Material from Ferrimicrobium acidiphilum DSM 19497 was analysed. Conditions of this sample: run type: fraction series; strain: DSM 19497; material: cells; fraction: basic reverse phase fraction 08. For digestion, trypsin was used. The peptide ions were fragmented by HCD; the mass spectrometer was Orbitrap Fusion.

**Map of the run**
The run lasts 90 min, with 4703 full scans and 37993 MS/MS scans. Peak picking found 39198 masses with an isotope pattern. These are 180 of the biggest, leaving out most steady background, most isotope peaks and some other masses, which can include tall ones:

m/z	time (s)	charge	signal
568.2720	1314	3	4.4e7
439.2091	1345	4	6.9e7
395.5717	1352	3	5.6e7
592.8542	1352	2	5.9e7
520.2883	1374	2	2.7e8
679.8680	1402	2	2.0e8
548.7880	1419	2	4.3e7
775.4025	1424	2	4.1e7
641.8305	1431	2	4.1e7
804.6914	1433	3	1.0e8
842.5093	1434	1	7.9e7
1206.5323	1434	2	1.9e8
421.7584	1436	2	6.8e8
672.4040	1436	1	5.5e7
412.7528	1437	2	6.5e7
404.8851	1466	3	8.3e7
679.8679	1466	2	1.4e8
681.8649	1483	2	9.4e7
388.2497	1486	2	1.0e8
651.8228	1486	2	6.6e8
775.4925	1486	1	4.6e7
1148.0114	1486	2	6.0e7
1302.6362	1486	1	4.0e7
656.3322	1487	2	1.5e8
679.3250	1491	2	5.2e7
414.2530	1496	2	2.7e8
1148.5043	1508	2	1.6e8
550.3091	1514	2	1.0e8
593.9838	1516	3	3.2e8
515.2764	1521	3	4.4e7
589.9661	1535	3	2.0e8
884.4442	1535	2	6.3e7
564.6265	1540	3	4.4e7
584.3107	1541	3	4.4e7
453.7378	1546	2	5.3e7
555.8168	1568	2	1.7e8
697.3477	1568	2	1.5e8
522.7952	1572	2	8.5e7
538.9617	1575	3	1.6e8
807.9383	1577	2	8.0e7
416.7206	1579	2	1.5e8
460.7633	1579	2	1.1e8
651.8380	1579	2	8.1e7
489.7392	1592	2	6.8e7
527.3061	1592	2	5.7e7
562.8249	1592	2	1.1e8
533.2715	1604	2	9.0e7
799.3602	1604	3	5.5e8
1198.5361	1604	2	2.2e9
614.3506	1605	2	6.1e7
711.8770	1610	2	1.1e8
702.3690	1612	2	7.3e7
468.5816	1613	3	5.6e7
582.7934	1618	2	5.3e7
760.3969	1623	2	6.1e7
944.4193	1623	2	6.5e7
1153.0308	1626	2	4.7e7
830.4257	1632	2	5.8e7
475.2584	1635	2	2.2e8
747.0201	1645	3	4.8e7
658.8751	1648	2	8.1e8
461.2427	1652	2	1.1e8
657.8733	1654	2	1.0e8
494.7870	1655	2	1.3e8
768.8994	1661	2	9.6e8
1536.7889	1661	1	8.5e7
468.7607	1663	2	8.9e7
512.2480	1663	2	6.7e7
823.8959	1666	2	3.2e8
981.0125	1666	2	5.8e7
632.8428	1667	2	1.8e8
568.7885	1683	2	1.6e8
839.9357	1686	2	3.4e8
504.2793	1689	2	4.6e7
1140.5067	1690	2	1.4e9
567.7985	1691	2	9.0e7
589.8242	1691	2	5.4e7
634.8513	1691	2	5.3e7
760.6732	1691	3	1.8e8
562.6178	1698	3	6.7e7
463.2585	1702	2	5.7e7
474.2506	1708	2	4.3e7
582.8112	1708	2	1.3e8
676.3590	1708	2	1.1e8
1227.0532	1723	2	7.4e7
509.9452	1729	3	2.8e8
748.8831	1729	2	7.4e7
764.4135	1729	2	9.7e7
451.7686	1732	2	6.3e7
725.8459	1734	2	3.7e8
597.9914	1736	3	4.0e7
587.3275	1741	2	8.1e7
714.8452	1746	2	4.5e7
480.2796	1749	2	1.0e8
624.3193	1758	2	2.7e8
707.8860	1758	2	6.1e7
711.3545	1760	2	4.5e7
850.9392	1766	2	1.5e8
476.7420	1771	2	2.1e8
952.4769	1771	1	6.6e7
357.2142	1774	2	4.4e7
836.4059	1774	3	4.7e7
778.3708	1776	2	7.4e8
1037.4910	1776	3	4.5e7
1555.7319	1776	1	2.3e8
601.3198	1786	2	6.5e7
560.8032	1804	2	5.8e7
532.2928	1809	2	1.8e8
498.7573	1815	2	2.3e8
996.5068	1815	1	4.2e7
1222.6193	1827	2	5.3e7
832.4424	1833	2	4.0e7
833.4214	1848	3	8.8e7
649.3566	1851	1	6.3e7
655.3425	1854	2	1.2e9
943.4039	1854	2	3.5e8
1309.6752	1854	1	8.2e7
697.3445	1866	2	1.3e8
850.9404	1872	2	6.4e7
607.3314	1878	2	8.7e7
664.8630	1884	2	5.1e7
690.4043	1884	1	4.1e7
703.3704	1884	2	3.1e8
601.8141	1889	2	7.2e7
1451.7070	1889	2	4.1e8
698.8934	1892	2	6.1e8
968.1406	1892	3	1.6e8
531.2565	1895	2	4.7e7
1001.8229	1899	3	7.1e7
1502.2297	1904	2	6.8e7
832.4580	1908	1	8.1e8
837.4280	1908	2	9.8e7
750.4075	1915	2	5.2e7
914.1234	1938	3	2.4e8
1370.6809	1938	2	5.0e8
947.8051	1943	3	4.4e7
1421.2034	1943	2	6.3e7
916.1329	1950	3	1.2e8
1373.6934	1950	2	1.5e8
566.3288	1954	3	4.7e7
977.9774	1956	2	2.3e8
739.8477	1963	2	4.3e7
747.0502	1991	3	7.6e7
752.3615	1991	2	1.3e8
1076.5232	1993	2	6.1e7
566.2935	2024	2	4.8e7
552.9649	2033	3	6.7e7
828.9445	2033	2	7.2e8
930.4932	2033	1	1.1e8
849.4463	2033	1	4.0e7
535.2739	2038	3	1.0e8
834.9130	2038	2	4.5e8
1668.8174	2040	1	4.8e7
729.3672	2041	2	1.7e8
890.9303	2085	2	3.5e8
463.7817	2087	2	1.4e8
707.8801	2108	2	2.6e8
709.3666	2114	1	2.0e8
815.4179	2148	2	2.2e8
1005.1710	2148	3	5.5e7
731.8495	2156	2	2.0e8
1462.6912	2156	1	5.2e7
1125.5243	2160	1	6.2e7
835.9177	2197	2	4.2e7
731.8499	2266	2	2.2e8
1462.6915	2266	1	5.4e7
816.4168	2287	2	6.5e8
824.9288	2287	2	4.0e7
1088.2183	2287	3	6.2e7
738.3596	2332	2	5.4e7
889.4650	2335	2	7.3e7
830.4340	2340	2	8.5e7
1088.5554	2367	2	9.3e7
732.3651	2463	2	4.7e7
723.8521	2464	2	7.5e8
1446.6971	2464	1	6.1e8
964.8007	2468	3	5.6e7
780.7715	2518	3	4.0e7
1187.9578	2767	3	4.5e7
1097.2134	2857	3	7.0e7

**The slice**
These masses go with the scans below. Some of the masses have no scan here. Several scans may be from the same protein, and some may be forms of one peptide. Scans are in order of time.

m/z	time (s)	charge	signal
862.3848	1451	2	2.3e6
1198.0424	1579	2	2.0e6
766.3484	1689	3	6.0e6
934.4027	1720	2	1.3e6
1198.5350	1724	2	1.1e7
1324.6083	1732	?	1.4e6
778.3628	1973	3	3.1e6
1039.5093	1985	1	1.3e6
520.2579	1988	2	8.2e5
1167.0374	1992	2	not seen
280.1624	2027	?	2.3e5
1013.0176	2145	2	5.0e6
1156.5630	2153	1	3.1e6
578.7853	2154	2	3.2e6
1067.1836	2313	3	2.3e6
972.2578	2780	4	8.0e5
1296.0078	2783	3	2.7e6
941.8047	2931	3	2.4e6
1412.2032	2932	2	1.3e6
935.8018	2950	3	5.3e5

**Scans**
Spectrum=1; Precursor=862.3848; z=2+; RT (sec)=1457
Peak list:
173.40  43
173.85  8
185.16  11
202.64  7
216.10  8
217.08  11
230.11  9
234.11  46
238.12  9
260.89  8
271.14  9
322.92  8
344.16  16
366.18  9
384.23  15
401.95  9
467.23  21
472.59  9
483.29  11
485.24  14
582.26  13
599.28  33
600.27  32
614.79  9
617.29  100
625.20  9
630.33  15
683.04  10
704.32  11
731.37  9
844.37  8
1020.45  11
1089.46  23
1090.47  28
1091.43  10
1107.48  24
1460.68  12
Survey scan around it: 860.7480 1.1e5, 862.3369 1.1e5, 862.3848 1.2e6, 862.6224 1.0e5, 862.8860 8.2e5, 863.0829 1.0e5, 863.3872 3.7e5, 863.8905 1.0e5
Top candidate: LVNGVM(ox)TC(cam)ESPGTGATN
Reliability: 90%
Protein: Periplasmic oligopeptide-binding protein (oppA, A0A0D8FXN5)
Fragment annotation: a2 185.16 | y2-18 216.10 | y2-17 217.08 | internal-TGA 230.11 | y2 234.11 | internal-VNG 271.14 | y4-18 344.16 | b4 384.23 | b5 483.29 | internal-PGTGAT 485.24 | y7-18 599.28 | y7-17 600.27 | y7 617.29 | b6 630.33 | y8 704.32 | b7 731.37 | b9 1020.45 | b10-18 1089.46 | b10-17 1090.47 | b10 1107.48

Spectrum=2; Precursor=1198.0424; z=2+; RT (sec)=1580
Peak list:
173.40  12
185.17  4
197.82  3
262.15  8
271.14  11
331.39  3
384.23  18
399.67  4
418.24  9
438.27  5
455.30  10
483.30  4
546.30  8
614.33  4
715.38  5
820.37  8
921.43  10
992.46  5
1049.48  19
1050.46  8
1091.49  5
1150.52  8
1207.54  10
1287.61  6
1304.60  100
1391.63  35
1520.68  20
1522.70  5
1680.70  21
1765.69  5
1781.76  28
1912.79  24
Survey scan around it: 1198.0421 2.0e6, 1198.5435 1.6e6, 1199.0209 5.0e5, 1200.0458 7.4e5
Top candidate: LVNGVMTC(cam)ESPGTGATNC(cam)GAGVSR
Reliability: 99%
Protein: Periplasmic oligopeptide-binding protein (oppA, A0A0D8FXN5)
Fragment annotation: a2 185.17 | y2 262.15 | internal-VNG 271.14 | b4 384.23 | y4 418.24 | a5 455.30 | b5 483.30 | y6 546.30 | b6 614.33 | b7 715.38 | y8 820.37 | y9 921.43 | y10 992.46 | y11 1049.48 | b10 1091.49 | y12 1150.52 | y13 1207.54 | y14 1304.60 | y15 1391.63 | y16 1520.68 | y17 1680.70 | y18 1781.76 | y19 1912.79

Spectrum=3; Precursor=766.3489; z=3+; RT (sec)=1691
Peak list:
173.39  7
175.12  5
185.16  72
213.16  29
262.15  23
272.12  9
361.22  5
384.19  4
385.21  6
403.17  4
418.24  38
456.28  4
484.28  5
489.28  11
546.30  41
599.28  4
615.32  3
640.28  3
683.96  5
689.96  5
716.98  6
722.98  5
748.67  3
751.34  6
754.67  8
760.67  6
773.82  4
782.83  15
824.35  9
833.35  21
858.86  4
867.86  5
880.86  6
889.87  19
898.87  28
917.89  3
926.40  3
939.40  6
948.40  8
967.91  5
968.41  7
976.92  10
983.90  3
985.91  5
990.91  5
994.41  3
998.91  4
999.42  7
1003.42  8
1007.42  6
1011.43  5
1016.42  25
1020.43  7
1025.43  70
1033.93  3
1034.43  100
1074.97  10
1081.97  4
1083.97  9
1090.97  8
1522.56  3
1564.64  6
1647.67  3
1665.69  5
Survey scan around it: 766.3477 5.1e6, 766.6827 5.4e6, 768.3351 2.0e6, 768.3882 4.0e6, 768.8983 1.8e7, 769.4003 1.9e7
Against scan 2, the neutral mass is about 98.05 Da lighter. Recurring here: that scan's y2, y4 and y6.
Top candidate: LVNGVM(ox)TCESPGTGATNCGAGVSR
Reliability: 50%
Close rivals: LVNGVMTCESP(ox)GTGATNCGAGVSR [40%]
These differ only in where the modification sits.
Protein: Periplasmic oligopeptide-binding protein (oppA, A0A0D8FXN5)
Fragment annotation for the first candidate: y1 175.12 | a2 185.16 | b2 213.16 | y2 262.15 | y3 361.22 | internal-PGTGA 384.19 | y4 418.24 | y5 489.28 | y6 546.30 | precursor-17^3 760.67 | y19-18^2 898.87 | y20-18^2 948.40 | y21-18^2 976.92 | y21^2 985.91 | y22-17^2 1034.43 | y23-17^2 1083.97

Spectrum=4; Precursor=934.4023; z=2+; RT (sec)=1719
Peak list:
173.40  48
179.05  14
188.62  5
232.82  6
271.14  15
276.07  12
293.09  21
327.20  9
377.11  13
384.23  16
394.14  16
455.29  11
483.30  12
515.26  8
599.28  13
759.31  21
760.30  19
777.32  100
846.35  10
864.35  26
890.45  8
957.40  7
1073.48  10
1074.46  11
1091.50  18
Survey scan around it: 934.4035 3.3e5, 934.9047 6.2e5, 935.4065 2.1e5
Compared with scan 2, the neutral mass is about 527.28 Da lighter. The peaks in common include scan 2's b4, b5 and b10. Moved by the same mass: scan 2's y8 to 293.09 (y2 here), y9 to 394.14 (y3 here), y14 to 777.32 (y8 here), y15 to 864.35 (y9 here).
Top candidate: LVNGVMTC(cam)ESPGTGATNC(cam)
Reliability: 90%
Protein: Periplasmic oligopeptide-binding protein (oppA, A0A0D8FXN5)
Fragment annotation: y1 179.05 | internal-VNG 271.14 | y2-17 276.07 | y2 293.09 | b3 327.20 | y3-17 377.11 | b4 384.23 | y3 394.14 | b5 483.30 | y8-18 759.31 | y8-17 760.30 | y8 777.32 | y9-18 846.35 | y9 864.35 | b10-18 1073.48 | b10-17 1074.46 | b10 1091.50

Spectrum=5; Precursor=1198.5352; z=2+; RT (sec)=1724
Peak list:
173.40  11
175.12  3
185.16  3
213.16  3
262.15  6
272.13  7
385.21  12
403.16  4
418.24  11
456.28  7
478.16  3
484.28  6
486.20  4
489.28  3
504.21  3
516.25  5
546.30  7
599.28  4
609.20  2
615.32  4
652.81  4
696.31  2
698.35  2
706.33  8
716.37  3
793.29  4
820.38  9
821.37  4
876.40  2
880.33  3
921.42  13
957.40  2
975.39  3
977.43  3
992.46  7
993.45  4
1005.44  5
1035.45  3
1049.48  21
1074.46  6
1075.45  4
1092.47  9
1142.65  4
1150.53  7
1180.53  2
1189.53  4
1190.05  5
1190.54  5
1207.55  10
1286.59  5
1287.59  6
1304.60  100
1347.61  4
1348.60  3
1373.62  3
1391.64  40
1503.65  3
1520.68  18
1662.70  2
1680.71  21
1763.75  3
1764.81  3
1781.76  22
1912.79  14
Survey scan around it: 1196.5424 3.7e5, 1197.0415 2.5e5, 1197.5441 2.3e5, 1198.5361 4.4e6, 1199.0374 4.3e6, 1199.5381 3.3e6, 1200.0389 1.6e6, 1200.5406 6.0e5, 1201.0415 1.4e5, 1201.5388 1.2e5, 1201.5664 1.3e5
Relative to scan 2, this peptide measures about 0.99 Da heavier. The peaks in common include scan 2's y12, y13, y14, y15, y16, y17, y18 and y19. Moved by the same mass: that scan's b4 to 385.21, b5 to 484.28, b6 to 615.32, b7 to 716.37, b10 to 1092.47.
Top candidate: LVN(deam)GVMTC(cam)ESPGTGATNC(cam)GAGVSR
Reliability: 95%
Protein: Periplasmic oligopeptide-binding protein (oppA, A0A0D8FXN5)
Fragment annotation: y1 175.12 | a2 185.16 | b2 213.16 | y2 262.15 | internal-VN(deam)G 272.13 | b4 385.21 | internal-N(deam)GVM 403.16 | y4 418.24 | a5 456.28 | internal-TC(cam)ES 478.16 | b5 484.28 | y5 489.28 | y6 546.30 | b6 615.32 | y14^2 652.81 | b7-18 698.35 | y7 706.33 | b7 716.37 | y8 820.38 | b8 876.40 | y9 921.42 | y10 992.46 | b9 1005.44 | y11 1049.48 | b10-18 1074.46 | b10-17 1075.45 | b10 1092.47 | y12 1150.53 | b11 1189.53 | b11+i 1190.54 | y13 1207.55 | y14-18 1286.59 | y14-17 1287.59 | y14 1304.60 | y15-18 1373.62 | y15 1391.64 | y16-17 1503.65 | y16 1520.68 | y17-18 1662.70 | y17 1680.71 | y18-18 1763.75 | y18 1781.76 | y19 1912.79

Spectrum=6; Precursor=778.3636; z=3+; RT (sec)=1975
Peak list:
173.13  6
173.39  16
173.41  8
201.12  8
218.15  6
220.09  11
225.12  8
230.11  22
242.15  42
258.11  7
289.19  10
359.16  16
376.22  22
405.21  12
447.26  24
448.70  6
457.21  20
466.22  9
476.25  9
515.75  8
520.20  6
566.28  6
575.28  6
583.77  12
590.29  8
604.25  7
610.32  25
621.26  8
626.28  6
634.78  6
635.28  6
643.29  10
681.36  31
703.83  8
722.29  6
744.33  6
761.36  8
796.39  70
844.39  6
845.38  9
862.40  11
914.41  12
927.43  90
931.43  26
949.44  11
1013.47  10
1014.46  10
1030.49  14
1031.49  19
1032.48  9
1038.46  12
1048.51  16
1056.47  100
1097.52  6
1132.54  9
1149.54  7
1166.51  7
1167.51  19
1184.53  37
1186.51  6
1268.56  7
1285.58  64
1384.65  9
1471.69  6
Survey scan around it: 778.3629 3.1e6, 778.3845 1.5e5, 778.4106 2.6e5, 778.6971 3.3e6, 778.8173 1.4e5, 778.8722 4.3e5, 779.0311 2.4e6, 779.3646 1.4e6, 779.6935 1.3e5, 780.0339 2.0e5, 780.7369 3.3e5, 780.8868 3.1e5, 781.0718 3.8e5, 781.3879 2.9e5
Top candidate: LQYANGNTSVTQEMDAYASAAK
Reliability: 99%
Protein: Periplasmic oligopeptide-binding protein (oppA, A0A0D8FXN5)
Fragment annotation: y2-17 201.12 | y2 218.15 | b2-17 225.12 | internal-TQ 230.11 | b2 242.15 | internal-QE 258.11 | y3 289.19 | internal-TQE 359.16 | y4 376.22 | b3 405.21 | y5 447.26 | b4 476.25 | y11-18^2 583.77 | b5 590.29 | y6 610.32 | y12-17^2 634.78 | y12^2 643.29 | y7 681.36 | b7-17 744.33 | b7 761.36 | y8 796.39 | b8-18 844.39 | b8-17 845.38 | b8 862.40 | y9 927.43 | b9-18 931.43 | b9 949.44 | b10-18 1030.49 | b10-17 1031.49 | y10-18 1038.46 | b10 1048.51 | y10 1056.47 | y11-18 1166.51 | y11-17 1167.51 | y11 1184.53 | y12-17 1268.56 | y12 1285.58 | y13 1384.65 | y14 1471.69

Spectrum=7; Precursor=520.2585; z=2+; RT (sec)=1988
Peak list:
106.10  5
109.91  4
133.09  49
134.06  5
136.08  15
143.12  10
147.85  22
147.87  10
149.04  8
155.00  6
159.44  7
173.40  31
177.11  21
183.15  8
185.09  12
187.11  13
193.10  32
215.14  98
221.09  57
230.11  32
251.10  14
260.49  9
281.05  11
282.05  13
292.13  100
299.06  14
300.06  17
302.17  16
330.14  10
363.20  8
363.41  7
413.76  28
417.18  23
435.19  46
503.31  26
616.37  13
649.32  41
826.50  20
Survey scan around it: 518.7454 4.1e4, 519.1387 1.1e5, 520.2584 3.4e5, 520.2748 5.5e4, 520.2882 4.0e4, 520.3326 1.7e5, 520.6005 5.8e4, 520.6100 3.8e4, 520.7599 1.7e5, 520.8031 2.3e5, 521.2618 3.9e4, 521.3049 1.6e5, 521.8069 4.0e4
Top candidate: GYAVPSYSPV
Reliability: 99%
Protein: Periplasmic oligopeptide-binding protein (oppA, A0A0D8FXN5)
Fragment annotation: immonium Y 136.08 | internal-PS 185.09 | a2 193.10 | y2 215.14 | b2 221.09 | internal-SY 251.10 | b3 292.13 | y3 302.17 | internal-PSYS 435.19 | y6 649.32

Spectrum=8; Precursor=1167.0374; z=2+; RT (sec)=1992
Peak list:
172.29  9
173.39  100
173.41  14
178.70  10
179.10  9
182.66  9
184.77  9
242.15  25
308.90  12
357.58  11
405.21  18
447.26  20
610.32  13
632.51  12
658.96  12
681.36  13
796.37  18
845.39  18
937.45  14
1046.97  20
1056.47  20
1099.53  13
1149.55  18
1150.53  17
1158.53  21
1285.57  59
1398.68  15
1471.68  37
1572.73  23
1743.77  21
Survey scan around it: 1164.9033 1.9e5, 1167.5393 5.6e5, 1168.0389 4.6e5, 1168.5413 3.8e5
Same neutral mass as scan 6, in a different charge state and at about the same time. Shared peaks include scan 6's b3, y5, y6, y7, y8, y10, y12 and y14.
Top candidate: LQYANGNTSVTQEMDAYASAAK
Reliability: 99%
Protein: Periplasmic oligopeptide-binding protein (oppA, A0A0D8FXN5)
Fragment annotation: b2 242.15 | b3 405.21 | y5 447.26 | y6 610.32 | y7 681.36 | y8 796.37 | b8-17 845.39 | y10 1056.47 | b11 1149.55 | precursor-17^2 1158.53 | y12 1285.57 | y14 1471.68 | y15 1572.73 | y17 1743.77

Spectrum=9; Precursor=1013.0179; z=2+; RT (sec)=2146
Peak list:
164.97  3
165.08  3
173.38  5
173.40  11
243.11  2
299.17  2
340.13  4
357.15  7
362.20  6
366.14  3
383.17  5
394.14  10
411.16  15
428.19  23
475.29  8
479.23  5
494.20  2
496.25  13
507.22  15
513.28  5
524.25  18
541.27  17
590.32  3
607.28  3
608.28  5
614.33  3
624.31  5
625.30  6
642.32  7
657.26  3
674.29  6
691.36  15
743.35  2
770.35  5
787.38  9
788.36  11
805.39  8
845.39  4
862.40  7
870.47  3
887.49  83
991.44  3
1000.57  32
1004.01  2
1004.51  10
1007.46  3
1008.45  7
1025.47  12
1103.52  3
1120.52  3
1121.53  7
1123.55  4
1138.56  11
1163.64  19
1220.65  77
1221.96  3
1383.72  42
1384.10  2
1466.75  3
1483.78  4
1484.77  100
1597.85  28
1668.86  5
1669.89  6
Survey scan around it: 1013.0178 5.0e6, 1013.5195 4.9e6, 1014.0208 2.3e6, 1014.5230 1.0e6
Top candidate: AGNNAITYGYLPVTDLSQK
Reliability: 99%
Protein: Periplasmic oligopeptide-binding protein (oppA, A0A0D8FXN5)
Fragment annotation: b3 243.11 | internal-NAI 299.17 | b4-17 340.13 | b4 357.15 | y3 362.20 | b5-17 411.16 | b5 428.19 | y4 475.29 | a6 513.28 | b6-17 524.25 | b6 541.27 | y5 590.32 | a7 614.33 | b7-18 624.31 | b7-17 625.30 | b7 642.32 | y6 691.36 | b8-18 787.38 | b8-17 788.36 | b8 805.39 | b9-17 845.39 | b9 862.40 | y8-17 870.47 | y8 887.49 | y9 1000.57 | precursor-18^2 1004.01 | precursor-17^2 1004.51 | b10-18 1007.46 | b10-17 1008.45 | b10 1025.47 | b11-17 1121.53 | b11 1138.56 | y10 1163.64 | y11 1220.65 | y12 1383.72 | y13-18 1466.75 | y13 1484.77 | y14 1597.85

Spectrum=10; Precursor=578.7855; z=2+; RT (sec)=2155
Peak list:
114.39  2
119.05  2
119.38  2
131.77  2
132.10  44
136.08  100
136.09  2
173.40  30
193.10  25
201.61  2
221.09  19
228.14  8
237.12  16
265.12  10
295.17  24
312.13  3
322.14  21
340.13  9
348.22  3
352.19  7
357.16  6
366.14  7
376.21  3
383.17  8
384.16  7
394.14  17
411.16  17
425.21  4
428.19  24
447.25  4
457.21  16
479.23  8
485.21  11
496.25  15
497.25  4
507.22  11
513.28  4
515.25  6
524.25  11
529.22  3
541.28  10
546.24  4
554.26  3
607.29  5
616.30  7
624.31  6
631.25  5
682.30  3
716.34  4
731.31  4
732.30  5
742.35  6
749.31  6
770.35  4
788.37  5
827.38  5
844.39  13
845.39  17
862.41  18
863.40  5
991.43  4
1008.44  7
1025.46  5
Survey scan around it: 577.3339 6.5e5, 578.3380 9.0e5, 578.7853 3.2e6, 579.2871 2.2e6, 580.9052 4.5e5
Relative to scan 9, the neutral mass is about 868.46 Da lighter. Recurring here: that scan's b4, b5, b6, b9 and b10. Moved by the same mass: that scan's y9 to 132.10 (y1 here), y10 to 295.17 (y2 here), y11 to 352.19 (y3 here), y12 to 515.25 (y4 here), y13 to 616.30 (y5 here).
Top candidate: AGNNAITYGYL
Reliability: 99%
Protein: Periplasmic oligopeptide-binding protein (oppA, A0A0D8FXN5)
Fragment annotation: y1 132.10 | immonium Y 136.08 | internal-YG-28 193.10 | internal-YG 221.09 | internal-TY-28 237.12 | internal-TY 265.12 | y2 295.17 | internal-TYG 322.14 | b4-17 340.13 | y3 352.19 | b4 357.16 | internal-YGY 384.16 | b5-17 411.16 | b5 428.19 | internal-TYGY 485.21 | y4 515.25 | b6-17 524.25 | b6 541.28 | y5 616.30 | b7-18 624.31 | b8-17 788.37 | b9-18 844.39 | b9-17 845.39 | b9 862.41 | b10-17 1008.44 | b10 1025.46

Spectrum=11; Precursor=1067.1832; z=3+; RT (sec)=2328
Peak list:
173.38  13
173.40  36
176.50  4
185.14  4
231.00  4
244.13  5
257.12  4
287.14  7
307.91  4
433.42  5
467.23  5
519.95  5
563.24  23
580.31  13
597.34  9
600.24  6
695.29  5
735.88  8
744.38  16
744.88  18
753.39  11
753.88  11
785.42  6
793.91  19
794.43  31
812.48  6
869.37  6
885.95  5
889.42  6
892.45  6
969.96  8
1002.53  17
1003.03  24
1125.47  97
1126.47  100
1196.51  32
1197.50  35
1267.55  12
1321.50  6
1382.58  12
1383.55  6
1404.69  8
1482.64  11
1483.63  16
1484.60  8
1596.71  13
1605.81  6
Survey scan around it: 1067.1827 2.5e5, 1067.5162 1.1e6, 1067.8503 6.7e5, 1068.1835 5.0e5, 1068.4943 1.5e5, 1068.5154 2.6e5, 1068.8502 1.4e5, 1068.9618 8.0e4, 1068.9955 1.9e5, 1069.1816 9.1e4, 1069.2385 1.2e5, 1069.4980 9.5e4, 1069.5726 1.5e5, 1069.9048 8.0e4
Top candidate: QAGINITLSSASFNTVITNAAPC(cam)TSSQASC(cam)K
Reliability: 60%
Close rivals: anything else [40%]
Protein: Periplasmic oligopeptide-binding protein (oppA, A0A0D8FXN5), if the peptide is right
Fragment annotation: b3 257.12 | internal-TNA 287.14 | b5-17 467.23 | y10^2 563.24 | b6-17 580.31 | b6 597.34 | y17-18^2 889.42 | y10 1125.47 | y10+i 1126.47 | y11 1196.51 | y11+i 1197.50 | y12 1267.55 | y14 1482.64 | y14+i 1483.63

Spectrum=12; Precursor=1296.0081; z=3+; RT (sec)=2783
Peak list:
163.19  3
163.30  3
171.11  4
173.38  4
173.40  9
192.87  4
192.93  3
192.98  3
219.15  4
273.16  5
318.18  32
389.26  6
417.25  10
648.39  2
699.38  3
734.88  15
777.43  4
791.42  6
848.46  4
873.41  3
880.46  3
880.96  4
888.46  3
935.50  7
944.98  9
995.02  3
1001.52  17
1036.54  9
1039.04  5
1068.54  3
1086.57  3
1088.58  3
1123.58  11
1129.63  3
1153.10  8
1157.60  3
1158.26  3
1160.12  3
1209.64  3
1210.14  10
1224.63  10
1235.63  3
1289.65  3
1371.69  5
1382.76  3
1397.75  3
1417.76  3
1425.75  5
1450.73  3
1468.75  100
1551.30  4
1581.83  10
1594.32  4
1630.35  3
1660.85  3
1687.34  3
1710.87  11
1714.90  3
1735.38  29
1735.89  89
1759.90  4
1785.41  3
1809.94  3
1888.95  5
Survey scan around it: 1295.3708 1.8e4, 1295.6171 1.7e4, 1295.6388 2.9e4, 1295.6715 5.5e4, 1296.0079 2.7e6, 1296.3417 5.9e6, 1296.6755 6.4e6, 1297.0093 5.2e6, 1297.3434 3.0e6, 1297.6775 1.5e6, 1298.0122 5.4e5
Top candidate: AVFVPNASYSGPVKPSLSQFVELPFTSTSAEFNVLR
Reliability: 99%
Protein: Periplasmic oligopeptide-binding protein (oppA, A0A0D8FXN5)
Fragment annotation: b2 171.11 | b3 318.18 | a4 389.26 | b4 417.25 | y5 648.39 | b7 699.38 | y13^2 734.88 | y6 777.43 | y14^2 791.42 | y7 848.46 | y8 935.50 | y9 1036.54 | b20^2 1039.04 | b21^2 1088.58 | y10 1123.58 | b22^2 1153.10 | b23^2 1209.64 | y11 1224.63 | b13 1289.65 | y12 1371.69 | b14 1417.76 | b27^2 1425.75 | y13-18 1450.73 | y13 1468.75 | y14 1581.83 | y29^2 1594.32 | y15 1710.87 | b17 1714.90 | y32^2 1735.38 | y32^2+i 1735.89 | y16 1809.94

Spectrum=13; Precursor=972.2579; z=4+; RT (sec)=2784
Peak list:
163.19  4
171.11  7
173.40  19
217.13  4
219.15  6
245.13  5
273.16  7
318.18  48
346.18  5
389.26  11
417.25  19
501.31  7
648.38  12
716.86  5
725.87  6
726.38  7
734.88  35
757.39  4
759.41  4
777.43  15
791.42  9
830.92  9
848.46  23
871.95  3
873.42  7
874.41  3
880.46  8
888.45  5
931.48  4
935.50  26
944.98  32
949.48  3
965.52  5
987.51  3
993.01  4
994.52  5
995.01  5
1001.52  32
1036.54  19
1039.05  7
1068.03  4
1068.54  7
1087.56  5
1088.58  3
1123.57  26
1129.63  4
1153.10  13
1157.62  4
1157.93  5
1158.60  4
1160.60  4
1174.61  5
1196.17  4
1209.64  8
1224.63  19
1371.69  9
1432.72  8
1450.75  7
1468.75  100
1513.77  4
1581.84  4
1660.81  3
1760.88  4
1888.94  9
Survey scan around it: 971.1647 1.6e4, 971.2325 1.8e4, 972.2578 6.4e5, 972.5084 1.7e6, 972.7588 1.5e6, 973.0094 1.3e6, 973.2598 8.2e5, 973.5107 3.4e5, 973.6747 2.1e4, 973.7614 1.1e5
Same neutral mass as scan 12, in a different charge state and at about the same time. The peaks in common include scan 12's y9, y10, y11, y12, y13, y13^2, y14 and y14^2.
Top candidate: AVFVPNASYSGPVKPSLSQFVELPFTSTSAEFNVLR
Reliability: 99%
Protein: Periplasmic oligopeptide-binding protein (oppA, A0A0D8FXN5)
Fragment annotation: b2 171.11 | internal-PF-28 217.13 | internal-PF 245.13 | b3 318.18 | internal-PFT 346.18 | a4 389.26 | b4 417.25 | y4 501.31 | y5 648.38 | y13-18^2 725.87 | y13-18^2+i 726.38 | y13^2 734.88 | y6-18 759.41 | y6 777.43 | y14^2 791.42 | y7 848.46 | b9-18 931.48 | y8 935.50 | b9 949.48 | b19^2 965.52 | y9 1036.54 | b20^2 1039.05 | b21^2 1088.58 | y10 1123.57 | b22^2 1153.10 | b23^2 1209.64 | y11 1224.63 | y12 1371.69 | y13-18 1450.75 | y13 1468.75 | y14 1581.84

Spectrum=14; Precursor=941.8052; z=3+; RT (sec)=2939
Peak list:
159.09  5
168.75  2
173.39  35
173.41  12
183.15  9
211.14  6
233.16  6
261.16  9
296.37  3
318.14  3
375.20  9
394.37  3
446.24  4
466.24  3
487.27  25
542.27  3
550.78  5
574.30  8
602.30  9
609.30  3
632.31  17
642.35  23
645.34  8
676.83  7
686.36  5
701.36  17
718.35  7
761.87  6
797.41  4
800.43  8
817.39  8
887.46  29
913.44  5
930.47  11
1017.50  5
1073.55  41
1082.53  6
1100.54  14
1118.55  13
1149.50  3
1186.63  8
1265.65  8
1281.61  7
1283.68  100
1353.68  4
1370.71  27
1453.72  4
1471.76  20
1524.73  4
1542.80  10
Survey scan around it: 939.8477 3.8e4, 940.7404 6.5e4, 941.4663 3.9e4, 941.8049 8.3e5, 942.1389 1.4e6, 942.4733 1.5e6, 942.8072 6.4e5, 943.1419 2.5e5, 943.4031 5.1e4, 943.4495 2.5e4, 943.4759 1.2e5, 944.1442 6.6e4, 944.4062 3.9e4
Top candidate: FLNAQAGDLSTYATSPIWSVVDGPWK
Reliability: 99%
Protein: Periplasmic oligopeptide-binding protein (oppA, A0A0D8FXN5)
Fragment annotation: immonium W 159.09 | internal-PI-28 183.15 | internal-PI 211.14 | a2 233.16 | b2 261.16 | b3 375.20 | b4 446.24 | y4 487.27 | b5 574.30 | y5 602.30 | y11^2 642.35 | b6 645.34 | y6 701.36 | y7 800.43 | b8 817.39 | y8 887.46 | b9-17 913.44 | b9 930.47 | b10 1017.50 | y9 1073.55 | b11-18 1100.54 | b11 1118.55 | y10 1186.63 | b12 1281.61 | y11 1283.68 | y12-17 1353.68 | y12 1370.71 | y13 1471.76 | y14 1542.80

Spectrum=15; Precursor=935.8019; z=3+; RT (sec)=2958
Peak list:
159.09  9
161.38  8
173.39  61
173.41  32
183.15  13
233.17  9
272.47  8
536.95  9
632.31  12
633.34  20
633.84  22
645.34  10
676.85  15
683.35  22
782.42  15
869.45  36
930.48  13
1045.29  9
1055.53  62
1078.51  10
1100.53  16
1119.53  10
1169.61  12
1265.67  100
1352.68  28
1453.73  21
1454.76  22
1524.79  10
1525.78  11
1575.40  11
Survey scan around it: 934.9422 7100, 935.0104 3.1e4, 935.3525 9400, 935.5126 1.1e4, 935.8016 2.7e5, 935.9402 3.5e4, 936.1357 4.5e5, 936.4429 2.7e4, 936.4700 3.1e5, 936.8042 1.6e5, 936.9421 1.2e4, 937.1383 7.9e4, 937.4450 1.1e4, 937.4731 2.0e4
Top candidate: FLNAQAGDLSTYATSPIWSVVD(-h2o)GPWK
Reliability: 35%
Close rivals: anything else [65%]
Protein: Periplasmic oligopeptide-binding protein (oppA, A0A0D8FXN5), if the peptide is right
Fragment annotation: immonium W 159.09 | a2 233.17 | y11^2 633.34 | y11^2+i 633.84 | b6 645.34 | y12^2 676.85 | y6 683.35 | y7 782.42 | y8 869.45 | b9 930.48 | y9 1055.53 | b11-18 1100.53 | y11 1265.67 | y12 1352.68 | y13 1453.73 | y14 1524.79

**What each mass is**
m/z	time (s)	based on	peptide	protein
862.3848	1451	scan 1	LVNGVM(ox)TC(cam)ESPGTGATN	oppA
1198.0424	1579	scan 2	LVNGVMTC(cam)ESPGTGATNC(cam)GAGVSR	oppA
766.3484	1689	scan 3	LVNGVM(ox)TCESPGTGATNCGAGVSR (site uncertain)	oppA
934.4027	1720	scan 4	LVNGVMTC(cam)ESPGTGATNC(cam)	oppA
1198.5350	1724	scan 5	LVN(deam)GVMTC(cam)ESPGTGATNC(cam)GAGVSR	oppA
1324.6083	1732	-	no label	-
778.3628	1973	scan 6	LQYANGNTSVTQEMDAYASAAK	oppA
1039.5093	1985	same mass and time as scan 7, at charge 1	GYAVPSYSPV	oppA
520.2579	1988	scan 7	GYAVPSYSPV	oppA
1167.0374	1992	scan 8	LQYANGNTSVTQEMDAYASAAK	oppA
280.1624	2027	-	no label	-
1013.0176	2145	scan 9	AGNNAITYGYLPVTDLSQK	oppA
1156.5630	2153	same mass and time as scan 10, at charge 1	AGNNAITYGYL	oppA
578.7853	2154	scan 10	AGNNAITYGYL	oppA
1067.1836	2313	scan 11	QAGINITLSSASFNTVITNAAPC(cam)TSSQASC(cam)K (uncertain)	oppA, if the peptide is right
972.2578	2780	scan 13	AVFVPNASYSGPVKPSLSQFVELPFTSTSAEFNVLR	oppA
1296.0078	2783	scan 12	AVFVPNASYSGPVKPSLSQFVELPFTSTSAEFNVLR	oppA
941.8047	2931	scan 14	FLNAQAGDLSTYATSPIWSVVDGPWK	oppA
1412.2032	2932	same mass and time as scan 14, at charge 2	FLNAQAGDLSTYATSPIWSVVDGPWK	oppA
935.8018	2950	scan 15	FLNAQAGDLSTYATSPIWSVVD(-h2o)GPWK (only a guess)	oppA, if the peptide is right

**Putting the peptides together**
- Scans 1, 2, 3, 4, 5, 6, 7, 8, 9, 10, 12, 13 and 14: 9 peptides of Periplasmic oligopeptide-binding protein (oppA, A0A0D8FXN5). These scans cover residues 243-268, 278-332, 391-400, 436-459 and 467-488 of its 626 residues. Scans 11 and 15 may belong here too.